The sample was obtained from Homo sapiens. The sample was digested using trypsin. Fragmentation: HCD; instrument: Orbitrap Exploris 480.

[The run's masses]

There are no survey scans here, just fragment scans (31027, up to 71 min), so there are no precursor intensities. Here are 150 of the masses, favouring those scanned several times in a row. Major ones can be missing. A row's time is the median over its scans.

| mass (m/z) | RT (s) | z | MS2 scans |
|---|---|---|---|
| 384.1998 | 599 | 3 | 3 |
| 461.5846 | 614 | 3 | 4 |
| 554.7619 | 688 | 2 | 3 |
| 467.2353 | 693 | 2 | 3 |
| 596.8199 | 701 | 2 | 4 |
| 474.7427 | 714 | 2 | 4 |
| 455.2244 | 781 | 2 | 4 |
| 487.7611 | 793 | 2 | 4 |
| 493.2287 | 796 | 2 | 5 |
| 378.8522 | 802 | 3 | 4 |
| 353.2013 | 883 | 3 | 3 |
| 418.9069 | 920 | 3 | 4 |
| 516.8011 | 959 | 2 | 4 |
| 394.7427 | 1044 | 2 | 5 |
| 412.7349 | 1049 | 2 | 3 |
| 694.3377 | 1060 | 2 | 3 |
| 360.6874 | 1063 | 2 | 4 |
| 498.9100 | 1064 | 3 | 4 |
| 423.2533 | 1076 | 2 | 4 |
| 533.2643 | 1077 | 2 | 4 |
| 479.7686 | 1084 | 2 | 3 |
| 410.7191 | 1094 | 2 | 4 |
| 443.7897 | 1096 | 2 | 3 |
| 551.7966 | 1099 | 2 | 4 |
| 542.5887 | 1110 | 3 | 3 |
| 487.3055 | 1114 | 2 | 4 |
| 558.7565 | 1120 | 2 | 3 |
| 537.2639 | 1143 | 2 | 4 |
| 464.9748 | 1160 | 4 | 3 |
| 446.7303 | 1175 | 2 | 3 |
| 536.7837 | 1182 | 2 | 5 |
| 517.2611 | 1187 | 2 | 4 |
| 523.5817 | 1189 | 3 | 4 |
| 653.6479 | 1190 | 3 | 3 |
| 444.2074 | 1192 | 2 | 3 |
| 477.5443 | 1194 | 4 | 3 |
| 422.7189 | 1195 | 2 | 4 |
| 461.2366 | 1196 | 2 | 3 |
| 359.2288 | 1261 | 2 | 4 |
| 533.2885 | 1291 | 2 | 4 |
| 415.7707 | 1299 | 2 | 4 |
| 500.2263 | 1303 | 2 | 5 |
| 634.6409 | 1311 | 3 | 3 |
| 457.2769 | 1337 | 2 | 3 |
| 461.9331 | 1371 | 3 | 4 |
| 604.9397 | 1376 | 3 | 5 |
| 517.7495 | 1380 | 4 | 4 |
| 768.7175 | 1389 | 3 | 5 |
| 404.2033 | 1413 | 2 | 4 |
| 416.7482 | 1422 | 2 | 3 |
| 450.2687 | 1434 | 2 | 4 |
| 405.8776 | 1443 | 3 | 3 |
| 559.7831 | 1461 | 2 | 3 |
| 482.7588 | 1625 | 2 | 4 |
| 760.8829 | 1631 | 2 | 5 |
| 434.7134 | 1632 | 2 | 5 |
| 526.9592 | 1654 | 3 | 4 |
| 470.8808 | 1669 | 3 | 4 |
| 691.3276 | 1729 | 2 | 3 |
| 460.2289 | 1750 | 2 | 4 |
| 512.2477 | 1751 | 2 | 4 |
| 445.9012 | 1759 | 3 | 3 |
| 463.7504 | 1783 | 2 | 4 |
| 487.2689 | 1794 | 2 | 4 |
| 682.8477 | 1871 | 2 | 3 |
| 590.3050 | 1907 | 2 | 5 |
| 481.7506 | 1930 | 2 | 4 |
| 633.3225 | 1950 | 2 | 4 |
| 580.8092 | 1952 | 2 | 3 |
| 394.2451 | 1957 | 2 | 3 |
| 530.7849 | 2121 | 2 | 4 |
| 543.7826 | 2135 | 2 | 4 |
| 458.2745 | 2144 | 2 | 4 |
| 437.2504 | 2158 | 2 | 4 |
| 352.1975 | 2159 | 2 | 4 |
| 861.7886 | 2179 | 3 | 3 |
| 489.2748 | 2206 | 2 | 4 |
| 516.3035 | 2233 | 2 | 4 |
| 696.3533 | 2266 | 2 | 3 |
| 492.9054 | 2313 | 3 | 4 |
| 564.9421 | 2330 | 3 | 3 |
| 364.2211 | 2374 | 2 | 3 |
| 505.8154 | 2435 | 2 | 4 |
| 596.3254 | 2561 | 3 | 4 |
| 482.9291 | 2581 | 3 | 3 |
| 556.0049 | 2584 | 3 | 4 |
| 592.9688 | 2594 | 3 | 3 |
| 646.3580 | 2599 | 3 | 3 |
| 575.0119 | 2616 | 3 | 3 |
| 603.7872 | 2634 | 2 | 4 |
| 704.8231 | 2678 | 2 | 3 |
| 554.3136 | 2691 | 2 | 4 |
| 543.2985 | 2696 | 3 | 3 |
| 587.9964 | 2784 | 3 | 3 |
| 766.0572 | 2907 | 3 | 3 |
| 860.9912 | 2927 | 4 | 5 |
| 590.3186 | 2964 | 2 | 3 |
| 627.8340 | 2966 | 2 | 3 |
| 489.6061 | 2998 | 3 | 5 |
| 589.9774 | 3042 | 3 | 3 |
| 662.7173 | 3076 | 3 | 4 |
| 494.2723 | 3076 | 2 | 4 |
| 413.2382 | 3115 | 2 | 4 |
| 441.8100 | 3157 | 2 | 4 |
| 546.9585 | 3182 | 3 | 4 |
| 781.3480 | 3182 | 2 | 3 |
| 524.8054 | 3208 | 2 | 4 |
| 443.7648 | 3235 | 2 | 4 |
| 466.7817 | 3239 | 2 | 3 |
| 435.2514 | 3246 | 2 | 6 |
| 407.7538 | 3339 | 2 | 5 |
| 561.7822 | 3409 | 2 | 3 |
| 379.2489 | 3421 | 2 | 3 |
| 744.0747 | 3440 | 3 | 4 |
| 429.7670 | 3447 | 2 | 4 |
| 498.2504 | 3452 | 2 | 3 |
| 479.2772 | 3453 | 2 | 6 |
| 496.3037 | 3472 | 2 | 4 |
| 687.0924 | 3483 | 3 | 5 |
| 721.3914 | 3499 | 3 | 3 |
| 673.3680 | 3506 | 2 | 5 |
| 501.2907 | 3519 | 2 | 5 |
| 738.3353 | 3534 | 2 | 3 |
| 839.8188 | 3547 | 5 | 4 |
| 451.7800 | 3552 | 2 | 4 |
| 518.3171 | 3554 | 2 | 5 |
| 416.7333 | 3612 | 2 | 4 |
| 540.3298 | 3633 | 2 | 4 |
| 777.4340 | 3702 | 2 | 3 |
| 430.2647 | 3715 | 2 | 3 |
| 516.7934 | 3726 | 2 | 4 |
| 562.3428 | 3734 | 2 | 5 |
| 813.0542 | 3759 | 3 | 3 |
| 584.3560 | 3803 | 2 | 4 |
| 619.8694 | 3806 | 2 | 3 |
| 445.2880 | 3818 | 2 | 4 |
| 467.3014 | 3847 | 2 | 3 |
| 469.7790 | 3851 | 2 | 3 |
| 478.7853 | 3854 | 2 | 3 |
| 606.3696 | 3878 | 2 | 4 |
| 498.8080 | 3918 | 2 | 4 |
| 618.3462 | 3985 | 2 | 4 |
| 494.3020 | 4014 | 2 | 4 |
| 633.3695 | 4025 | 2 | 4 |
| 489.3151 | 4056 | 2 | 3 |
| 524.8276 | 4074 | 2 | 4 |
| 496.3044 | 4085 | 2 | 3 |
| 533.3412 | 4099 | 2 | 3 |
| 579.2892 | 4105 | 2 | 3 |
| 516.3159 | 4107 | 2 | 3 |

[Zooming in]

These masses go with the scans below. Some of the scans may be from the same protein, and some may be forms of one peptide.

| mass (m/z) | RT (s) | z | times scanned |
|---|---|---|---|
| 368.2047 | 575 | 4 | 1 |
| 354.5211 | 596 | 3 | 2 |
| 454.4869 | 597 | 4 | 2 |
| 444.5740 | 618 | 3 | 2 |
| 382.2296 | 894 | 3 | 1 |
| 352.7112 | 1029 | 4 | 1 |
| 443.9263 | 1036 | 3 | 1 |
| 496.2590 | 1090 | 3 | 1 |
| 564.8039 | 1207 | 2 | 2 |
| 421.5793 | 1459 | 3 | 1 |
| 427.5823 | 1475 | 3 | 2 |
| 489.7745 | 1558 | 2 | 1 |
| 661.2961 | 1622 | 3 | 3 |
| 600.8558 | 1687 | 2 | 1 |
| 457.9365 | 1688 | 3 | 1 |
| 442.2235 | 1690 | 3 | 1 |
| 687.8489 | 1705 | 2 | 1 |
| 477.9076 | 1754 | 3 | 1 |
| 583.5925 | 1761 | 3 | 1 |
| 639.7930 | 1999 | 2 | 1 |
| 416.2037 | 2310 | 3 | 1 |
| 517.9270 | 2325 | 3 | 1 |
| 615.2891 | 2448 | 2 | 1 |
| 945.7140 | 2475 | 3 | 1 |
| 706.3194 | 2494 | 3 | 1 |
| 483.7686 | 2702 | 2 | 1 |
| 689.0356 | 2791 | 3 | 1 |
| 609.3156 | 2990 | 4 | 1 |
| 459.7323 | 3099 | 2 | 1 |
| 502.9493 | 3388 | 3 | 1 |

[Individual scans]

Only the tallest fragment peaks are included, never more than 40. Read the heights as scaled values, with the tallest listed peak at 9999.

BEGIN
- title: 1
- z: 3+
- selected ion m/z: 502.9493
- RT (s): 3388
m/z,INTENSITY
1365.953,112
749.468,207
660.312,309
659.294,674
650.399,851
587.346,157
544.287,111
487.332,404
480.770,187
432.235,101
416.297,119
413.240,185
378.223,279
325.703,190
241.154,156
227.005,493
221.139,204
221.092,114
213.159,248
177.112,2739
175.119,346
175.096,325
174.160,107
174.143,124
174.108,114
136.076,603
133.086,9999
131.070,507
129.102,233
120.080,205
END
Annotated peaks: none made
Hits: unknown

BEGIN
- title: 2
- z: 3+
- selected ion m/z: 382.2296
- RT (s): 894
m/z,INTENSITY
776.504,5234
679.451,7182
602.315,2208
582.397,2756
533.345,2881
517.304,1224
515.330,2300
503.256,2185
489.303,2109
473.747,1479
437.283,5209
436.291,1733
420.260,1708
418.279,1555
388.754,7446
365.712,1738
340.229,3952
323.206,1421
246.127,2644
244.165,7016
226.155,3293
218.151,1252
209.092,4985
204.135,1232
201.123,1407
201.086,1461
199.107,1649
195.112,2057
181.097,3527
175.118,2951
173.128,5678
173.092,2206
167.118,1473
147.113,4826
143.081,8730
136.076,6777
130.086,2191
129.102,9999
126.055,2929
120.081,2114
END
Annotated peaks: y1-H2O = 129.10 | y1-NH3 = 130.09 | b2 = 143.08 | y1 = 147.11 | int(PP-CO) = 167.12 | int(AE-CO) = 173.09 | int(PP) = 195.11 | int(AE) = 201.09 | y2-H2O = 226.16 | y2 = 244.17 | int(PPK) = 323.21 | y6^2 = 340.23 | y7^2 = 388.75 | int(PPPK) = 420.26 | int(PPKI) = 436.29 | y8^2 = 437.28 | int(PPPKI) = 533.35 | y5 = 582.40 | y6 = 679.45 | y7 = 776.50
Hits:
  AAEPPPPKIPK: 0.99

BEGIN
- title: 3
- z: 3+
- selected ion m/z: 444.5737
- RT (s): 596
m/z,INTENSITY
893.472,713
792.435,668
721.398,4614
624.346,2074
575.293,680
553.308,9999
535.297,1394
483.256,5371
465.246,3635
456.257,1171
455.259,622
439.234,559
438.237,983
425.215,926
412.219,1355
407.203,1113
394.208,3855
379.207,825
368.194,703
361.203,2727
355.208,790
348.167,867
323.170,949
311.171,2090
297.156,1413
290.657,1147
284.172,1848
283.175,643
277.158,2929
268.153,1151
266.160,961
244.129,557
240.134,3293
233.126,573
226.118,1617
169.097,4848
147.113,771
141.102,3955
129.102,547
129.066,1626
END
Annotated peaks: b2 = 129.07 | y1-H2O = 129.10 | int(AP-CO) = 141.10 | y1 = 147.11 | int(AP) = 169.10 | b3 = 226.12 | int(APA) = 240.13 | int(AAT) = 244.13 | y2-H2O = 266.16 | y5-H2O^2 = 268.15 | y5^2 = 277.16 | y2 = 284.17 | b4 = 297.16 | int(APAA) = 311.17 | y3 = 355.21 | y7^2 = 361.20 | b5 = 368.19 | int(PTAH) = 407.20 | int(PAAAT) = 412.22 | int(PAPTA) = 438.24 | b6 = 439.23 | y4 = 456.26 | int(PAAATA) = 483.26 | y5-H2O = 535.30 | y5 = 553.31 | int(PAPTAH) = 575.29 | y6 = 624.35 | y7 = 721.40 | y8 = 792.44
Hits:
  GAPAAATAPAPTAHK: 0.99

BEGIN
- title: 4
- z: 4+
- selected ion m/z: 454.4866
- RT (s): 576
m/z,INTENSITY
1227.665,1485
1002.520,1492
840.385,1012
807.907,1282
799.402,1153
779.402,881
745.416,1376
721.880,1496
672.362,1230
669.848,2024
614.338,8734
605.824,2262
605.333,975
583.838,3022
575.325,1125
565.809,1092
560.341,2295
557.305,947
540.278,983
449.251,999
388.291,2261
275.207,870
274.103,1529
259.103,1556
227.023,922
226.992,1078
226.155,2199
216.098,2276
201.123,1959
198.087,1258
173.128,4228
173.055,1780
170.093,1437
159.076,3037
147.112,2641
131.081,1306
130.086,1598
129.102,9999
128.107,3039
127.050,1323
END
Annotated peaks: y1-H2O = 129.10 | y1-NH3 = 130.09 | int(TG-CO) = 131.08 | y1 = 147.11 | int(TG) = 159.08 | int(GD) = 173.06 | a2 = 173.13 | int(SQ-H2O) = 198.09 | b2 = 201.12 | int(SQ) = 216.10 | int(PK) = 226.16 | int(TGD) = 274.10 | y2 = 275.21 | y3 = 388.29 | int(PKEQG) = 540.28 | y10-NH3^2 = 557.31 | y5 = 560.34 | y10^2 = 565.81 | y11-H2O^2 = 605.33 | y11-NH3^2 = 605.82 | y11^2 = 614.34 | y12-NH3^2 = 669.85 | y13^2 = 721.88 | y7 = 745.42 | y14^2 = 779.40 | y15-NH3^2 = 799.40 | y15^2 = 807.91 | y9 = 1002.52 | y11 = 1227.67
Hits:
  VTGDSQPKEQGQGDLKK: 0.99

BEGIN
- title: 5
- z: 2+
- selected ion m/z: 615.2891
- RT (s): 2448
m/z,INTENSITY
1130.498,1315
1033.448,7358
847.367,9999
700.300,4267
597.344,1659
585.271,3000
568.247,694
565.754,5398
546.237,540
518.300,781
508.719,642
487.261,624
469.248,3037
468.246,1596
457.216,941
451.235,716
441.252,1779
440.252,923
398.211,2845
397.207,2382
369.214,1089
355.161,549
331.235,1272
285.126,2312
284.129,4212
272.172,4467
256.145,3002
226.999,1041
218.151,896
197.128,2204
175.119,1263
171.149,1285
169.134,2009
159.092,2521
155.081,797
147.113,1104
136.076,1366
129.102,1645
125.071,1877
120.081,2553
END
Annotated peaks: immonium F = 120.08 | immonium W = 159.09 | a2 = 169.13 | y1 = 175.12 | b2 = 197.13 | y4 = 457.22 | y8-NH3^2 = 508.72 | int(PWFD) = 546.24 | y9^2 = 565.75 | y5-NH3 = 568.25 | y5 = 585.27 | y6 = 700.30 | y7 = 847.37 | y8 = 1033.45 | y9 = 1130.50
Hits:
  VPWFDQQN[-17.0265]GR: 0.40
  VPWFDQQ[-17.0265]NGR: 0.25
  VPWFDQ[-17.0265]QNGR: 0.10
Same sequence; the site is what is uncertain.

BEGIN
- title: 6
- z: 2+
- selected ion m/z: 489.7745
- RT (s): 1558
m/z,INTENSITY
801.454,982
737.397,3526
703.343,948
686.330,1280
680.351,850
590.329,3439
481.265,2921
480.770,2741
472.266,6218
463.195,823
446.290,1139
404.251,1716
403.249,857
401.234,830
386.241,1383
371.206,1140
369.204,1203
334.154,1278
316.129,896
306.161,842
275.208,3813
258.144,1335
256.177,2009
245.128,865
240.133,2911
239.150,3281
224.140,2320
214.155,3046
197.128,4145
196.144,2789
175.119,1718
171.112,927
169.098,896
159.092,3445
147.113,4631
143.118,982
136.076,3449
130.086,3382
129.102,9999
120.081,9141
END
Annotated peaks: immonium F = 120.08 | y1-H2O = 129.10 | y1-NH3 = 130.09 | y1 = 147.11 | immonium W = 159.09 | a2 = 214.16 | b2-H2O = 224.14 | int(EK-H2O) = 240.13 | int(EK) = 258.14 | y2 = 275.21 | int(FW-CO) = 306.16 | int(WE) = 316.13 | int(FW) = 334.15 | y5^2 = 369.20 | b3-H2O = 371.21 | y3-H2O = 386.24 | y3 = 404.25 | int(FWE) = 463.20 | prec-H2O^2 = 480.77 | prec-NH3^2 = 481.27 | y4 = 590.33 | b5-H2O = 686.33 | y5 = 737.40
Hits:
  QLFWEKK: 0.99

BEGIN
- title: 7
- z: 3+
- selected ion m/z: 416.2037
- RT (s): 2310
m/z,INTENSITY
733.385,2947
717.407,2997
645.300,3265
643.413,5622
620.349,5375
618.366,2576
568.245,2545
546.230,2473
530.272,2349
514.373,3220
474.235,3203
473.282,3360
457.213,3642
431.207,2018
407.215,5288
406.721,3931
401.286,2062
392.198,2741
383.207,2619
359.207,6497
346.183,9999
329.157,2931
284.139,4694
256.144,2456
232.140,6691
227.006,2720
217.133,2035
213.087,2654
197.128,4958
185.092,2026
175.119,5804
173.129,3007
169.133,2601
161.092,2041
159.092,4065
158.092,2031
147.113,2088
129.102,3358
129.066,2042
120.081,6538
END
Annotated peaks: immonium F = 120.08 | y1-NH3 = 158.09 | immonium W = 159.09 | a2 = 169.13 | y1 = 175.12 | b2 = 197.13 | y2 = 232.14 | int(PW-CO) = 256.14 | int(PW) = 284.14 | y3-NH3 = 329.16 | y3 = 346.18 | b3 = 383.21 | int(PWF) = 431.21 | y4-NH3 = 457.21 | b4 = 530.27 | int(PWFD) = 546.23 | b5 = 645.30
Hits:
  VPWFDQQNGR: 0.99

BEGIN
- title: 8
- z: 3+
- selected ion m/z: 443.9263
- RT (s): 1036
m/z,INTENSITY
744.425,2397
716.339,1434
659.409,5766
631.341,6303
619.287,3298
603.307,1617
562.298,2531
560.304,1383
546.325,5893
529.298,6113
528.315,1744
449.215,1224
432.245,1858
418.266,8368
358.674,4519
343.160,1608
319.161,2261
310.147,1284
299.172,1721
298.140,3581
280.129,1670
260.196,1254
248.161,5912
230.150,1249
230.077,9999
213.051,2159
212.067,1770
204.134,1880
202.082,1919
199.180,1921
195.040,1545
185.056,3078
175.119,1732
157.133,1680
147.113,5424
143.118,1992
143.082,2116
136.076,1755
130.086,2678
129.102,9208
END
Annotated peaks: y1-H2O = 129.10 | y1-NH3 = 130.09 | y1 = 147.11 | a2 = 199.18 | y2 = 260.20
Hits:
  ILVGHALHNDLK: 0.60

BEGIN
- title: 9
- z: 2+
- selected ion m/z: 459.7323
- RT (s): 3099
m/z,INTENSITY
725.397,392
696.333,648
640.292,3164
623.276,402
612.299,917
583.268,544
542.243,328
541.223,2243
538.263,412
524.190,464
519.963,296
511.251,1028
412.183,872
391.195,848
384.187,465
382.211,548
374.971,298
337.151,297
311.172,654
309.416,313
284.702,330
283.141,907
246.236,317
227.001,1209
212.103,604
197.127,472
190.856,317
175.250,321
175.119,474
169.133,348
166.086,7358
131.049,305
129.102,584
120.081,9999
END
Annotated peaks: immonium F = 120.08 | y1 = 166.09 | a2 = 169.13 | b2 = 197.13 | int(PN) = 212.10 | int(PNA) = 283.14 | b3 = 311.17 | b4 = 382.21 | int(PNAE) = 412.18 | b5 = 511.25 | int(PNAEE) = 541.22 | a6 = 612.30 | b6-NH3 = 623.28 | b6 = 640.29
Hits:
  VPNAEEIF: 0.99

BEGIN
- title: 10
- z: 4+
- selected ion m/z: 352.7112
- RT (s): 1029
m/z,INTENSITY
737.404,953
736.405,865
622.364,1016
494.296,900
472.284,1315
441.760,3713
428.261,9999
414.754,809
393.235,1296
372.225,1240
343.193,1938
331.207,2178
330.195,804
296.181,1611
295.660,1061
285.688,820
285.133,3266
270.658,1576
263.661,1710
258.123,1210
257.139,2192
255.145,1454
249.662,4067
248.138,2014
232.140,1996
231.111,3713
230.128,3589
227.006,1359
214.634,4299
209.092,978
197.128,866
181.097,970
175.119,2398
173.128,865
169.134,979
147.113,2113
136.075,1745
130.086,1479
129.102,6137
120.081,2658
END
Annotated peaks: immonium F = 120.08 | y1-H2O = 129.10 | y1-NH3 = 130.09 | y1 = 147.11 | b4-NH3^2 = 255.15 | a2 = 257.14 | b4^2 = 263.66 | b2 = 285.13 | y7^2 = 393.24 | y8^2 = 441.76 | int(PTRPGL) = 622.36
Hits:
  HFKLPTRPGLNK: 0.90

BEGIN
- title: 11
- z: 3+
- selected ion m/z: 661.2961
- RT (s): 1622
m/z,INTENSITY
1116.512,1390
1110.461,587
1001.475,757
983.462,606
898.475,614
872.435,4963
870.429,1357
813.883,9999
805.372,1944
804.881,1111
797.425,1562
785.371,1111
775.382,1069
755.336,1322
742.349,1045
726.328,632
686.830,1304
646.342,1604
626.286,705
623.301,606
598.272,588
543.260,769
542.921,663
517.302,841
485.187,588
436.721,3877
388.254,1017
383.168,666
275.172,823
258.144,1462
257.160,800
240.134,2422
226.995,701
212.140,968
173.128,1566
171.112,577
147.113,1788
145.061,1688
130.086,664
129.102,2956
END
Annotated peaks: none made
Hits: not identified

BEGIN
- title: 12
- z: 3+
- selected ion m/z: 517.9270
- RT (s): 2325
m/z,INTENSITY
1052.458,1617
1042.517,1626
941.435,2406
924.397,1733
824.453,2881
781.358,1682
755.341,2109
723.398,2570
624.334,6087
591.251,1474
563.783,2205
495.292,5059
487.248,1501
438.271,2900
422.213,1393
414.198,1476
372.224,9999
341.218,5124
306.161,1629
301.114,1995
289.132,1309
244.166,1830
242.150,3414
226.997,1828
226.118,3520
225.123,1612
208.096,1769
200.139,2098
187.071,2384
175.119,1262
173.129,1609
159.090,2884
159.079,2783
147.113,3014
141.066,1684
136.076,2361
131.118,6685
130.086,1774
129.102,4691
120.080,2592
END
Annotated peaks: y1-H2O = 129.10 | y1-NH3 = 130.09 | y1 = 147.11 | immonium W = 159.09 | y7 = 781.36
Hits:
  KIWGSAQGMDSMLK: 0.60

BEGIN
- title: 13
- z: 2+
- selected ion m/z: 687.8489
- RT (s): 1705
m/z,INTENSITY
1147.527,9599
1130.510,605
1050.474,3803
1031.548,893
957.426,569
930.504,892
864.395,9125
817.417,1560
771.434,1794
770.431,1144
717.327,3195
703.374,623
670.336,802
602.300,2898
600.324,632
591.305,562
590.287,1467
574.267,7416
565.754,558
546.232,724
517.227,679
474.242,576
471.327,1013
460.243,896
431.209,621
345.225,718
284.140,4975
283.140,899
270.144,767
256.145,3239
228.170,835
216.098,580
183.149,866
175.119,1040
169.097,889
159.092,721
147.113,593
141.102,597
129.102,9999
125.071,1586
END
Annotated peaks: immonium W = 159.09 | y1 = 175.12 | b2 = 228.17 | int(PW-CO) = 256.15 | int(PW) = 284.14 | int(PWF) = 431.21 | y4 = 474.24 | y8-NH3^2 = 517.23 | int(PWFD) = 546.23 | y9-NH3^2 = 565.75 | y9^2 = 574.27 | y5 = 602.30 | y6 = 717.33 | y7 = 864.40 | y8 = 1050.47 | y9-NH3 = 1130.51 | y9 = 1147.53
Hits:
  KVPWFDQQNGR: 0.99

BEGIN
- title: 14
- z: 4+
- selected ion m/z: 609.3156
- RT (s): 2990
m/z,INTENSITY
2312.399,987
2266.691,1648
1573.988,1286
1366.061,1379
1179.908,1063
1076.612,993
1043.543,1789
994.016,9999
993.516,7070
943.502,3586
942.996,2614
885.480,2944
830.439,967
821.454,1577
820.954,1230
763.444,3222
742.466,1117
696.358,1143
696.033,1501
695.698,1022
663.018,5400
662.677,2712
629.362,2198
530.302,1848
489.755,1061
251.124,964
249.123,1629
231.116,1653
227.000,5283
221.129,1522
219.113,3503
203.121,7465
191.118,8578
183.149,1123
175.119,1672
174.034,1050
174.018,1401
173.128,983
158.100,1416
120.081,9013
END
Annotated peaks: immonium F = 120.08 | y1 = 175.12 | a2 = 191.12 | int(MV-CO) = 203.12 | b2 = 219.11 | int(MV) = 231.12 | y4 = 530.30 | y5 = 629.36 | y16^3 = 662.68 | y16^3 isotope = 663.02 | y17^3 = 695.70 | y17^3 isotope = 696.03 | y6 = 742.47 | y12^2 = 763.44 | y13^2 = 820.95 | y13^2 isotope = 821.45 | y14^2 = 885.48 | y15^2 = 943.00 | y15^2 isotope = 943.50 | y16^2 = 993.52 | y16^2 isotope = 994.02
Hits:
  AFMVTDEDIRKQEELVQQVR: 0.99

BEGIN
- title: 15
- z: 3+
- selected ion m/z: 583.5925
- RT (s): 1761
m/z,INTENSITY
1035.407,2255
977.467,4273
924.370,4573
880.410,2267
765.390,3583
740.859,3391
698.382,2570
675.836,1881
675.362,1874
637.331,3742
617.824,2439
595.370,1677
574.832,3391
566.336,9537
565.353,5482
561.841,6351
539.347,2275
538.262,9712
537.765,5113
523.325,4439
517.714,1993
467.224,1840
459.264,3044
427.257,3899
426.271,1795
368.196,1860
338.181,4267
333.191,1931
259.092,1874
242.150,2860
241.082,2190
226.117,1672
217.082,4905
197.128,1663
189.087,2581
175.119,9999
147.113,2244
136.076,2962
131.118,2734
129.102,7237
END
Annotated peaks: immonium Y = 136.08 | y1 = 175.12 | a2 = 189.09 | b2 = 217.08 | int(AVA) = 242.15 | y2 = 338.18 | y3 = 467.22 | y10^2 = 537.77 | y4 = 538.26 | y5 = 637.33 | y7 = 765.39 | y8 = 880.41 | y9 = 977.47
Hits:
  SEEEEAPPDGAVAEYR: 0.99

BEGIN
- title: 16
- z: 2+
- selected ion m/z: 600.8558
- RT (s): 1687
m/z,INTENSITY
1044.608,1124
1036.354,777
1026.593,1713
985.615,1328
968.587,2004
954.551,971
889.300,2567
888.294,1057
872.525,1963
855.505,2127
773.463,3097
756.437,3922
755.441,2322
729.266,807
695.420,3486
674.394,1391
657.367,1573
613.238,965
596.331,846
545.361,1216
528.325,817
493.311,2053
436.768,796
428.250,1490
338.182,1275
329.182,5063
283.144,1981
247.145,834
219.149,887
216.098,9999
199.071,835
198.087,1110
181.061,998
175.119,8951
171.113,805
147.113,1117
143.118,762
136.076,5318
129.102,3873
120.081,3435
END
Annotated peaks: y1 = 175.12 | b2-H2O = 198.09 | b2-NH3 = 199.07 | b2 = 216.10 | b3 = 329.18 | b4 = 428.25 | y7^2 = 436.77 | y8^2 = 493.31 | y4-NH3 = 528.33 | y5-NH3 = 657.37 | y5 = 674.39 | y6-NH3 = 756.44 | y6 = 773.46 | y7-NH3 = 855.51 | y7 = 872.53 | y8-NH3 = 968.59 | y8 = 985.62 | b9 = 1026.59
Hits:
  SQLVVETIRR: 0.99

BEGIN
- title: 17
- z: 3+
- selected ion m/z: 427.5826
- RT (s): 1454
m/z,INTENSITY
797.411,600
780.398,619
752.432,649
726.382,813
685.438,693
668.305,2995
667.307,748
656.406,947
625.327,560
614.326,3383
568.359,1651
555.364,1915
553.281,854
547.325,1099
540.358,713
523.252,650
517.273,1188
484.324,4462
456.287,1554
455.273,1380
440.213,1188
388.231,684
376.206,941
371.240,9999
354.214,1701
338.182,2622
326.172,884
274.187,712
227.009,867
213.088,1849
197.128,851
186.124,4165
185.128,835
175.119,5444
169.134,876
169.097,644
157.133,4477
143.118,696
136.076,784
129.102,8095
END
Annotated peaks: int(AL-CO) = 157.13 | b2-NH3 = 169.10 | int(PV-CO) = 169.13 | y1 = 175.12 | int(AL) = 185.13 | b2 = 186.12 | int(PV) = 197.13 | int(PD) = 213.09 | y2 = 274.19 | int(PDL) = 326.17 | y3-NH3 = 354.21 | y3 = 371.24 | int(PDLN) = 440.21 | y4 = 484.32 | y5 = 555.36 | b6 = 625.33 | y6 = 656.41 | b7 = 726.38 | y7-H2O = 752.43 | b8-NH3 = 780.40 | b8 = 797.41
Hits:
  GKPDLNTALPVR: 0.99

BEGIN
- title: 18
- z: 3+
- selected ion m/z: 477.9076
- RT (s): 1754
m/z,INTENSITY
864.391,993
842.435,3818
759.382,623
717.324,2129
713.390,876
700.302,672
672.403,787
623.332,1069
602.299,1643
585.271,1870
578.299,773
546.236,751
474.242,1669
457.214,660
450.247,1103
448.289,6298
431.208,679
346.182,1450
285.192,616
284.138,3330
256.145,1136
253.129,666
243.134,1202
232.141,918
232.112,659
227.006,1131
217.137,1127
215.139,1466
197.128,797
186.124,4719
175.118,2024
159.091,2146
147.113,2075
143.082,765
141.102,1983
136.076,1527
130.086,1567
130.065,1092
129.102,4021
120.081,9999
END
Relative to scan 13, the neutral mass is about 57.02 Da heavier. Shared peaks include that scan's y1, y4, y5, y6 and y7. Shifted by that mass: scan 13's b2 to 285.19.
Annotated peaks: immonium F = 120.08 | immonium W = 159.09 | y1 = 175.12 | b1 = 186.12 | int(VP) = 197.13 | y2 = 232.14 | int(PW-CO) = 256.15 | int(PW) = 284.14 | b2 = 285.19 | y3 = 346.18 | int(PWF) = 431.21 | y4-NH3 = 457.21 | y4 = 474.24 | int(PWFD) = 546.24 | y5-NH3 = 585.27 | y5 = 602.30 | y6-NH3 = 700.30 | y6 = 717.32 | y7 = 864.39
Hits:
  [+57.0215]-KVPWFDQQNGR: 0.55
  K[+57.0215]VPWFDQQNGR: 0.35
Same sequence; the site is what is uncertain.

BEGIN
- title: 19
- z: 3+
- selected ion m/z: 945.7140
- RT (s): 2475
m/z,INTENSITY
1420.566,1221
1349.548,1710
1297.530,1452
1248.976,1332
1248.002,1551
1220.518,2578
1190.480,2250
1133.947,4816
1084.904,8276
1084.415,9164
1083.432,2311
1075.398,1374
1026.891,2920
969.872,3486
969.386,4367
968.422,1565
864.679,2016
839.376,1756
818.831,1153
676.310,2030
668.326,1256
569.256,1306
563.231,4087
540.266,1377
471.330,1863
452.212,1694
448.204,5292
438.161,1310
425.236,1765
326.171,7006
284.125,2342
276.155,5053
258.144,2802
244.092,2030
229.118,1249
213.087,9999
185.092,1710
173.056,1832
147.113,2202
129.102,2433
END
Annotated peaks: y1-H2O = 129.10 | y1 = 147.11 | b2 = 173.06 | int(PD-CO) = 185.09 | int(PD) = 213.09 | int(DL) = 229.12 | b3 = 244.09 | y2-H2O = 258.14 | y2 = 276.16 | int(DAP) = 284.13 | int(PDL) = 326.17 | int(PDLV) = 425.24 | b5-H2O = 438.16 | y4 = 448.20 | int(PDLVD) = 540.27 | y5 = 563.23 | b6 = 569.26 | b7 = 668.33 | y6 = 676.31 | y14^2 = 818.83 | y7 = 839.38 | y23^3 = 864.68 | y8 = 968.42 | y17^2 = 969.39 | y18^2 = 1026.89 | y19-H2O^2 = 1075.40 | y9 = 1083.43 | y19^2 = 1084.42 | y20^2 = 1133.95 | y21^2 = 1190.48 | y10 = 1220.52 | y22^2 = 1248.00 | y11 = 1349.55 | y12 = 1420.57
Hits:
  GDAPDLVDDGEDESAEHDEYIDGDEK: 0.99

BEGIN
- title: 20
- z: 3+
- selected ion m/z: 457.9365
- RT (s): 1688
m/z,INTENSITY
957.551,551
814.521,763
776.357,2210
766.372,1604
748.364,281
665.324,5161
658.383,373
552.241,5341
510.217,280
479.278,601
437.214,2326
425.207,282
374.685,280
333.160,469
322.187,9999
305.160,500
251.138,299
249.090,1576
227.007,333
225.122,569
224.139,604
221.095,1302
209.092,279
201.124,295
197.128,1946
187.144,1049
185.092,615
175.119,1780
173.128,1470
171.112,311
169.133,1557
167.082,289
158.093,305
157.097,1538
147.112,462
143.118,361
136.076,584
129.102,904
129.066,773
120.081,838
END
Annotated peaks: y1-NH3 = 158.09 | a2 = 173.13 | y1 = 175.12 | b2 = 201.12 | y8^2 = 479.28 | y5 = 658.38 | y8 = 957.55
Hits:
  SLTINGKEQLLR: 0.90

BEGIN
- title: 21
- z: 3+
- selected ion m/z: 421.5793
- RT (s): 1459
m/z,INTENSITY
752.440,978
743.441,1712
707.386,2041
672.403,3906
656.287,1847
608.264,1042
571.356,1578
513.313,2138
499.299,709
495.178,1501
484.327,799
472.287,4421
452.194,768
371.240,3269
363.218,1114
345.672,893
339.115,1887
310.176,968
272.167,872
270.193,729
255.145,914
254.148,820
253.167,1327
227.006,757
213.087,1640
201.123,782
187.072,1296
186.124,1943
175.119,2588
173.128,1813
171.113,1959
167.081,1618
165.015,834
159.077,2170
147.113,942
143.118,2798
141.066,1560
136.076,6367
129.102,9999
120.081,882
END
Annotated peaks: y1 = 175.12 | b2 = 186.12 | y3 = 371.24 | y4 = 484.33 | y7 = 752.44
Hits:
  GKPDLNT[-18.0106]ALPVR: 0.30

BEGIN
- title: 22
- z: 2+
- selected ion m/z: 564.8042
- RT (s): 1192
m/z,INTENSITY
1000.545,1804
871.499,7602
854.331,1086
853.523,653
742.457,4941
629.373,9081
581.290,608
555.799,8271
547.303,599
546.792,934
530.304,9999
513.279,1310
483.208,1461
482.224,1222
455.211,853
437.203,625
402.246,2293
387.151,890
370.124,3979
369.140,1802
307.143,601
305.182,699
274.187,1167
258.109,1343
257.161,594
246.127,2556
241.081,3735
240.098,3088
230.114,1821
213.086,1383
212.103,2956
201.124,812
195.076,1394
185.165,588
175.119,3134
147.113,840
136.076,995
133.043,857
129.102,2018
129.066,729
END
Compared with scan 14, the neutral mass is about 1305.64 Da lighter. Recurring here: that scan's y1, y4, y5 and y6.
Annotated peaks: y1 = 175.12 | a2 = 230.11 | b2-H2O = 240.10 | b2-NH3 = 241.08 | y2-NH3 = 257.16 | b2 = 258.11 | y2 = 274.19 | b3-H2O = 369.14 | b3-NH3 = 370.12 | b3 = 387.15 | y3 = 402.25 | b4-H2O = 482.22 | b4-NH3 = 483.21 | y4-NH3 = 513.28 | y4 = 530.30 | prec-H2O^2 = 555.80 | b5-H2O = 581.29 | y5 = 629.37 | y6 = 742.46 | y7 = 871.50 | y8 = 1000.55
Hits:
  QEELVQQVR: 0.99

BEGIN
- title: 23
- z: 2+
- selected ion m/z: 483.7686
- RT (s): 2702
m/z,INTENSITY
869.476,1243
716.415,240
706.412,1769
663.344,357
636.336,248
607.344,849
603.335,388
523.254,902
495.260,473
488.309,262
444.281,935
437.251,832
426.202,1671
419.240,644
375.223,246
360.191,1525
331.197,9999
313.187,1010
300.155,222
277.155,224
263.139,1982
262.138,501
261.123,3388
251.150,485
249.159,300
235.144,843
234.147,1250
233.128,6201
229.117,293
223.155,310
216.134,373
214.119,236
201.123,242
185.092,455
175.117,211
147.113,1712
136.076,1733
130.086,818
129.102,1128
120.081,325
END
Annotated peaks: y1-H2O = 129.10 | y1-NH3 = 130.09 | immonium Y = 136.08 | y1 = 147.11 | int(PS) = 185.09 | y2-H2O = 216.13 | a2 = 233.13 | y2 = 234.15 | int(YV-CO) = 235.14 | int(YI-CO) = 249.16 | b2 = 261.12 | int(YV) = 263.14 | int(YI) = 277.16 | y3-H2O = 313.19 | y3 = 331.20 | b3 = 360.19 | int(YVY) = 426.20 | y4 = 444.28 | a4 = 495.26 | b4 = 523.25 | y5 = 607.34 | b5 = 636.34 | y6 = 706.41 | y7 = 869.48
Hits:
  PYVYIPSK: 0.99

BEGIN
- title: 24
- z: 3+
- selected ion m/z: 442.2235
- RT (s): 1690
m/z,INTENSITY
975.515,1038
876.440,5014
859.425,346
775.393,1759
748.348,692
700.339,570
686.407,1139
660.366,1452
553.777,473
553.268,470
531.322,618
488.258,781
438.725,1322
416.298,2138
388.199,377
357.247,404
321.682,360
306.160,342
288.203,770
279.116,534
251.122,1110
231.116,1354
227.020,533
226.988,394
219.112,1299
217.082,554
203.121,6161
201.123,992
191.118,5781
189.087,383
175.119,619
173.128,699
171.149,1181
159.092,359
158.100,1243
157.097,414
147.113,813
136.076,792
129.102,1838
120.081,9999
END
Relative to scan 14, this peptide measures about 1109.58 Da lighter. The peaks in common include that scan's b2. Shifted by that mass, divided by the ion's charge: scan 14's y15^2 to 388.20 (y6^2 here), y16^2 to 438.73 (y7^2 here).
Annotated peaks: immonium F = 120.08 | y1-H2O = 129.10 | y1 = 147.11 | int(VT-CO) = 173.13 | int(TD-CO) = 189.09 | a2 = 191.12 | int(VT) = 201.12 | int(MV-CO) = 203.12 | int(TD) = 217.08 | b2 = 219.11 | int(MV) = 231.12 | int(FM-CO) = 251.12 | int(FM) = 279.12 | y5-H2O^2 = 321.68 | y6^2 = 388.20 | y3 = 416.30 | y7^2 = 438.73 | y8^2 = 488.26 | y4 = 531.32 | y9^2 = 553.78 | y5 = 660.37 | y6 = 775.39 | y7-NH3 = 859.43 | y7 = 876.44 | y8 = 975.52
Hits:
  AFMVTDEDIRK: 0.99

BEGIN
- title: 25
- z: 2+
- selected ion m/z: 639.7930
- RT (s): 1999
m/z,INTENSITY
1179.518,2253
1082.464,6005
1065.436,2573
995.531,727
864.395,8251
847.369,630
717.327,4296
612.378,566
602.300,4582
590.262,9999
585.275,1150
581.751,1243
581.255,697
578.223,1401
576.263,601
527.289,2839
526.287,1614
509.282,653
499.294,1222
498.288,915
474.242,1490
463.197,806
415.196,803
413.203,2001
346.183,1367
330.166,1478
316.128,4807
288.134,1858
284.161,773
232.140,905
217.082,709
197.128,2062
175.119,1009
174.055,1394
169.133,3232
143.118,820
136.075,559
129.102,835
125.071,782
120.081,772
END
Against scan 7, this peptide measures about 31.98 Da heavier. The peaks in common include that scan's b2, y1, y2 and y3. Moved by the same mass: that scan's b3 to 415.20.
Annotated peaks: immonium F = 120.08 | a2 = 169.13 | y1 = 175.12 | b2 = 197.13 | y2 = 232.14 | int(PW[+31.9898]-CO) = 288.13 | int(PW[+31.9898]) = 316.13 | y3 = 346.18 | b3 = 415.20 | int(PW[+31.9898]F) = 463.20 | y4 = 474.24 | int(PW[+31.9898]FD) = 578.22 | y9-H2O^2 = 581.26 | y9-NH3^2 = 581.75 | y5-NH3 = 585.28 | y9^2 = 590.26 | y5 = 602.30 | y6 = 717.33 | y7-NH3 = 847.37 | y7 = 864.40 | y8-NH3 = 1065.44 | y8 = 1082.46 | y9 = 1179.52
Hits:
  VPW[+31.9898]FDQQNGR: 0.90

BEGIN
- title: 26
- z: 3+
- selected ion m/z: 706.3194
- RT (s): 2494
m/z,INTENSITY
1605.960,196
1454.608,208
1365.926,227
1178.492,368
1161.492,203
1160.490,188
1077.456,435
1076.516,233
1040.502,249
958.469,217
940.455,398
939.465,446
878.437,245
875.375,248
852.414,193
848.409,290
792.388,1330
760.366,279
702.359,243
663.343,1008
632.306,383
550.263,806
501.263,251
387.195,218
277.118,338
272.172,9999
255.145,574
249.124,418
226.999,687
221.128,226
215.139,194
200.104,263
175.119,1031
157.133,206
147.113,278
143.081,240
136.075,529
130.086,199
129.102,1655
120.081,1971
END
Annotated peaks: immonium F = 120.08 | immonium Y = 136.08 | y1 = 175.12 | int(TF-CO) = 221.13 | int(TF) = 249.12 | y2-NH3 = 255.15 | y2 = 272.17 | int(FE) = 277.12 | y3 = 387.20 | b5 = 501.26 | y4 = 550.26 | b6 = 632.31 | y5 = 663.34 | b7 = 760.37 | y6 = 792.39 | y7 = 939.47 | y8 = 1040.50 | b10 = 1077.46 | b11-H2O = 1160.49 | b11-H2O isotope = 1161.49 | b11 = 1178.49 | b13 = 1454.61
Hits:
  VKDASMQDSDTFEIYDPR: 0.98

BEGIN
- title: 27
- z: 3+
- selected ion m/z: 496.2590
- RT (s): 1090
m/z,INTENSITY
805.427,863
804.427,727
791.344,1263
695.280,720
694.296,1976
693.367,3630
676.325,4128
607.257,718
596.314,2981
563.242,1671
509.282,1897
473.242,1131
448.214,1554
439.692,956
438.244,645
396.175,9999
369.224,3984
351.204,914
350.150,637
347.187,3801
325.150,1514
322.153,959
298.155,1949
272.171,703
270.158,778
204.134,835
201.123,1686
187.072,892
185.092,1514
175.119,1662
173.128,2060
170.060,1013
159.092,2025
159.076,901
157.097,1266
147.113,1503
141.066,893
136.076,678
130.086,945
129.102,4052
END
Annotated peaks: y1-H2O = 129.10 | y1-NH3 = 130.09 | y1 = 147.11 | a2 = 159.08 | b2 = 187.07 | y2 = 204.13 | y3 = 351.20
Hits:
  ADELNNKHTIFGK: 0.90

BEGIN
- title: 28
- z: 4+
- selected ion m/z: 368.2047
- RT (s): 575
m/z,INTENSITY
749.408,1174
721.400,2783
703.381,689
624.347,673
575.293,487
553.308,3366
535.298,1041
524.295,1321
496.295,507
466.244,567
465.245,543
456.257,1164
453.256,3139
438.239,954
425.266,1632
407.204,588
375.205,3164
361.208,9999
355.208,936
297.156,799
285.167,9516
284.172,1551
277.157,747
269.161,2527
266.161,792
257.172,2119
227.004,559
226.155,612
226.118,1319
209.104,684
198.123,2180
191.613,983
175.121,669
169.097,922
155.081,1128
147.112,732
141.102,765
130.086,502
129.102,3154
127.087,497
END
Compared with scan 3, the neutral mass is about 138.09 Da heavier. The peaks in common include scan 3's y2, y3, y4, y5, y5^2, y6, y7 and y7^2.
Annotated peaks: int(AT[-18.0106]-CO) = 127.09 | y1-H2O = 129.10 | y1-NH3 = 130.09 | int(AP-CO) = 141.10 | y1 = 147.11 | int(AT[-18.0106]) = 155.08 | int(AP) = 169.10 | b4^2 = 191.61 | int(AH) = 209.10 | int(GAP) = 226.12 | a3 = 257.17 | y2-H2O = 266.16 | y5^2 = 277.16 | y2 = 284.17 | b3 = 285.17 | int(GAPA) = 297.16 | y3 = 355.21 | y7^2 = 361.21 | b9^2 = 375.21 | int(PTAH) = 407.20 | y9^2 = 438.24 | b5 = 453.26 | y4 = 456.26 | y10-NH3^2 = 465.25 | a6 = 496.30 | b6 = 524.30 | y5-H2O = 535.30 | y5 = 553.31 | int(PAPTAH) = 575.29 | y6 = 624.35 | y7-H2O = 703.38 | y7 = 721.40 | b9 = 749.41
Hits:
  RGAPAAAT[-18.0106]APAPTAHK: 0.85

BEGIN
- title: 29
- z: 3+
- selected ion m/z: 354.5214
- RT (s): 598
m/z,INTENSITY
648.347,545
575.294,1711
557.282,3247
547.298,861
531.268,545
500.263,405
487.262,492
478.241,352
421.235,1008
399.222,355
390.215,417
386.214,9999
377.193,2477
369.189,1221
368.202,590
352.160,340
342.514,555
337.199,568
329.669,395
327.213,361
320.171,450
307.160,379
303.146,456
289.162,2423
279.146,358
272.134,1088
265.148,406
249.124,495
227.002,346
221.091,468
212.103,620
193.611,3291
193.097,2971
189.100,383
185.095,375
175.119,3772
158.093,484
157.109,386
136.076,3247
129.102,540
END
Annotated peaks: none made
Hits: unidentified

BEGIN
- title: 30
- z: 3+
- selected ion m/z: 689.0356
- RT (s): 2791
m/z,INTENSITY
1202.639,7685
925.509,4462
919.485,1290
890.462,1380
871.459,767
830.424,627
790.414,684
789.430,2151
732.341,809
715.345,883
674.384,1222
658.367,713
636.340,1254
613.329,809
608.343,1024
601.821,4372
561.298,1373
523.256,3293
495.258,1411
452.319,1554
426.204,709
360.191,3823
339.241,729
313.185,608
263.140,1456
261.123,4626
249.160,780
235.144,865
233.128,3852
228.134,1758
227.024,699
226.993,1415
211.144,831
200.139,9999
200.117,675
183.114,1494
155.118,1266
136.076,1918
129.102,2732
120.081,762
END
Annotated peaks: y1-H2O = 129.10 | immonium Y = 136.08 | a2 = 200.14 | int(LP) = 211.14 | b2 = 228.13 | int(PY-CO) = 233.13 | int(YV-CO) = 235.14 | int(PY) = 261.12 | int(YV) = 263.14 | int(PSK) = 313.19 | int(PYV) = 360.19 | int(YVY) = 426.20 | int(PYVY) = 523.26 | y7 = 561.30 | y13^2 = 601.82 | y18^3 = 613.33 | int(PYVYI) = 636.34 | y14^2 = 658.37 | y8 = 674.38 | y16^2 = 789.43 | y10 = 890.46 | y18^2 = 919.49 | y13 = 1202.64
Hits:
  NLPYVYIPSKTDLGAAAGSK: 0.90

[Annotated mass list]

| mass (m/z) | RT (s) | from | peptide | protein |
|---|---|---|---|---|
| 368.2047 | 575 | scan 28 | RGAPAAAT[-18.0106]APAPTAHK | H1-10 |
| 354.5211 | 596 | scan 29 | no label | - |
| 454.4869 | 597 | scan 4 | VTGDSQPKEQGQGDLKK | SRP72 |
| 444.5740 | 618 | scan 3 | GAPAAATAPAPTAHK | H1-10 |
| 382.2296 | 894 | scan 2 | AAEPPPPKIPK | CCNK |
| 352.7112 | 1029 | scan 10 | HFKLPTRPGLNK | SAP30 |
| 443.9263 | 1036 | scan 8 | ILVGHALHNDLK (uncertain) | REXO4, if the peptide is right |
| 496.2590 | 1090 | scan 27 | ADELNNKHTIFGK | CWC27 |
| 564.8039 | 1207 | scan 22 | QEELVQQVR | MBD3 |
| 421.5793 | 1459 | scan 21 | GKPDLNT[-18.0106]ALPVR (only a guess) | MBD3, if the peptide is right |
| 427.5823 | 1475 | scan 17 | GKPDLNTALPVR | MBD3 |
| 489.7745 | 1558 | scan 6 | QLFWEKK | MBD3 |
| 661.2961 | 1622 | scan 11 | no label | - |
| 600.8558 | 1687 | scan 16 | SQLVVETIRR | H1-10 |
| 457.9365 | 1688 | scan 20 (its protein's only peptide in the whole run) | SLTINGKEQLLR | DNAJB6 (rests on one peptide) |
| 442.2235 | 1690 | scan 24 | AFMVTDEDIRK | MBD3 |
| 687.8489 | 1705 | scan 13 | KVPWFDQQNGR | H1-10 |
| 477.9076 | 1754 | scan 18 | [+57.0215]-KVPWFDQQNGR (site uncertain) | H1-10 |
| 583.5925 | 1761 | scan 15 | SEEEEAPPDGAVAEYR | CWC27 |
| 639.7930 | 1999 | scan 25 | VPW[+31.9898]FDQQNGR | H1-10 |
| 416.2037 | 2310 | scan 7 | VPWFDQQNGR | H1-10 |
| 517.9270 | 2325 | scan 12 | KIWGSAQGMDSMLK (uncertain) | CDYL, if the peptide is right |
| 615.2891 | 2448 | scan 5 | VPWFDQQN[-17.0265]GR (only a guess) | H1-10, if the peptide is right |
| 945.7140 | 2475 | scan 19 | GDAPDLVDDGEDESAEHDEYIDGDEK | CWC27 |
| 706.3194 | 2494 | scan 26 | VKDASMQDSDTFEIYDPR | CWC27 |
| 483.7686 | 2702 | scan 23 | PYVYIPSK | NHP2 |
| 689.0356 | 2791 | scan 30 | NLPYVYIPSKTDLGAAAGSK | NHP2 |
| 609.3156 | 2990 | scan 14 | AFMVTDEDIRKQEELVQQVR | MBD3 |
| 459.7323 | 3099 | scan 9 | VPNAEEIF | TARS2 |
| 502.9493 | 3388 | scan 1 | no label | - |

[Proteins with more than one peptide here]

- Scans 3, 7, 13, 16, 18, 25 and 28: 5 peptides of Histone H1.10 (H1-10, Q92522). These scans cover residues 49-58, 76-86 and 128-143 of its 213 residues. Scan 5 may belong here too.
- Scans 6, 14, 17, 22 and 24: 5 peptides of Methyl-CpG-binding domain protein 3 (MBD3, O95983). These scans cover residues 91-102, 136-142 and 217-236 of its 291 residues. Scan 21 may belong here too.
- Scans 15, 19, 26 and 27: 4 peptides of Spliceosome-associated protein CWC27 homolog (CWC27, Q6UX04). These scans cover residues 120-132, 253-278, 346-361 and 433-450 of its 472 residues.
- Scans 23 and 30: 2 peptides of H/ACA ribonucleoprotein complex subunit 2 (NHP2, Q9NX24). These scans cover residues 102-121 of its 153 residues.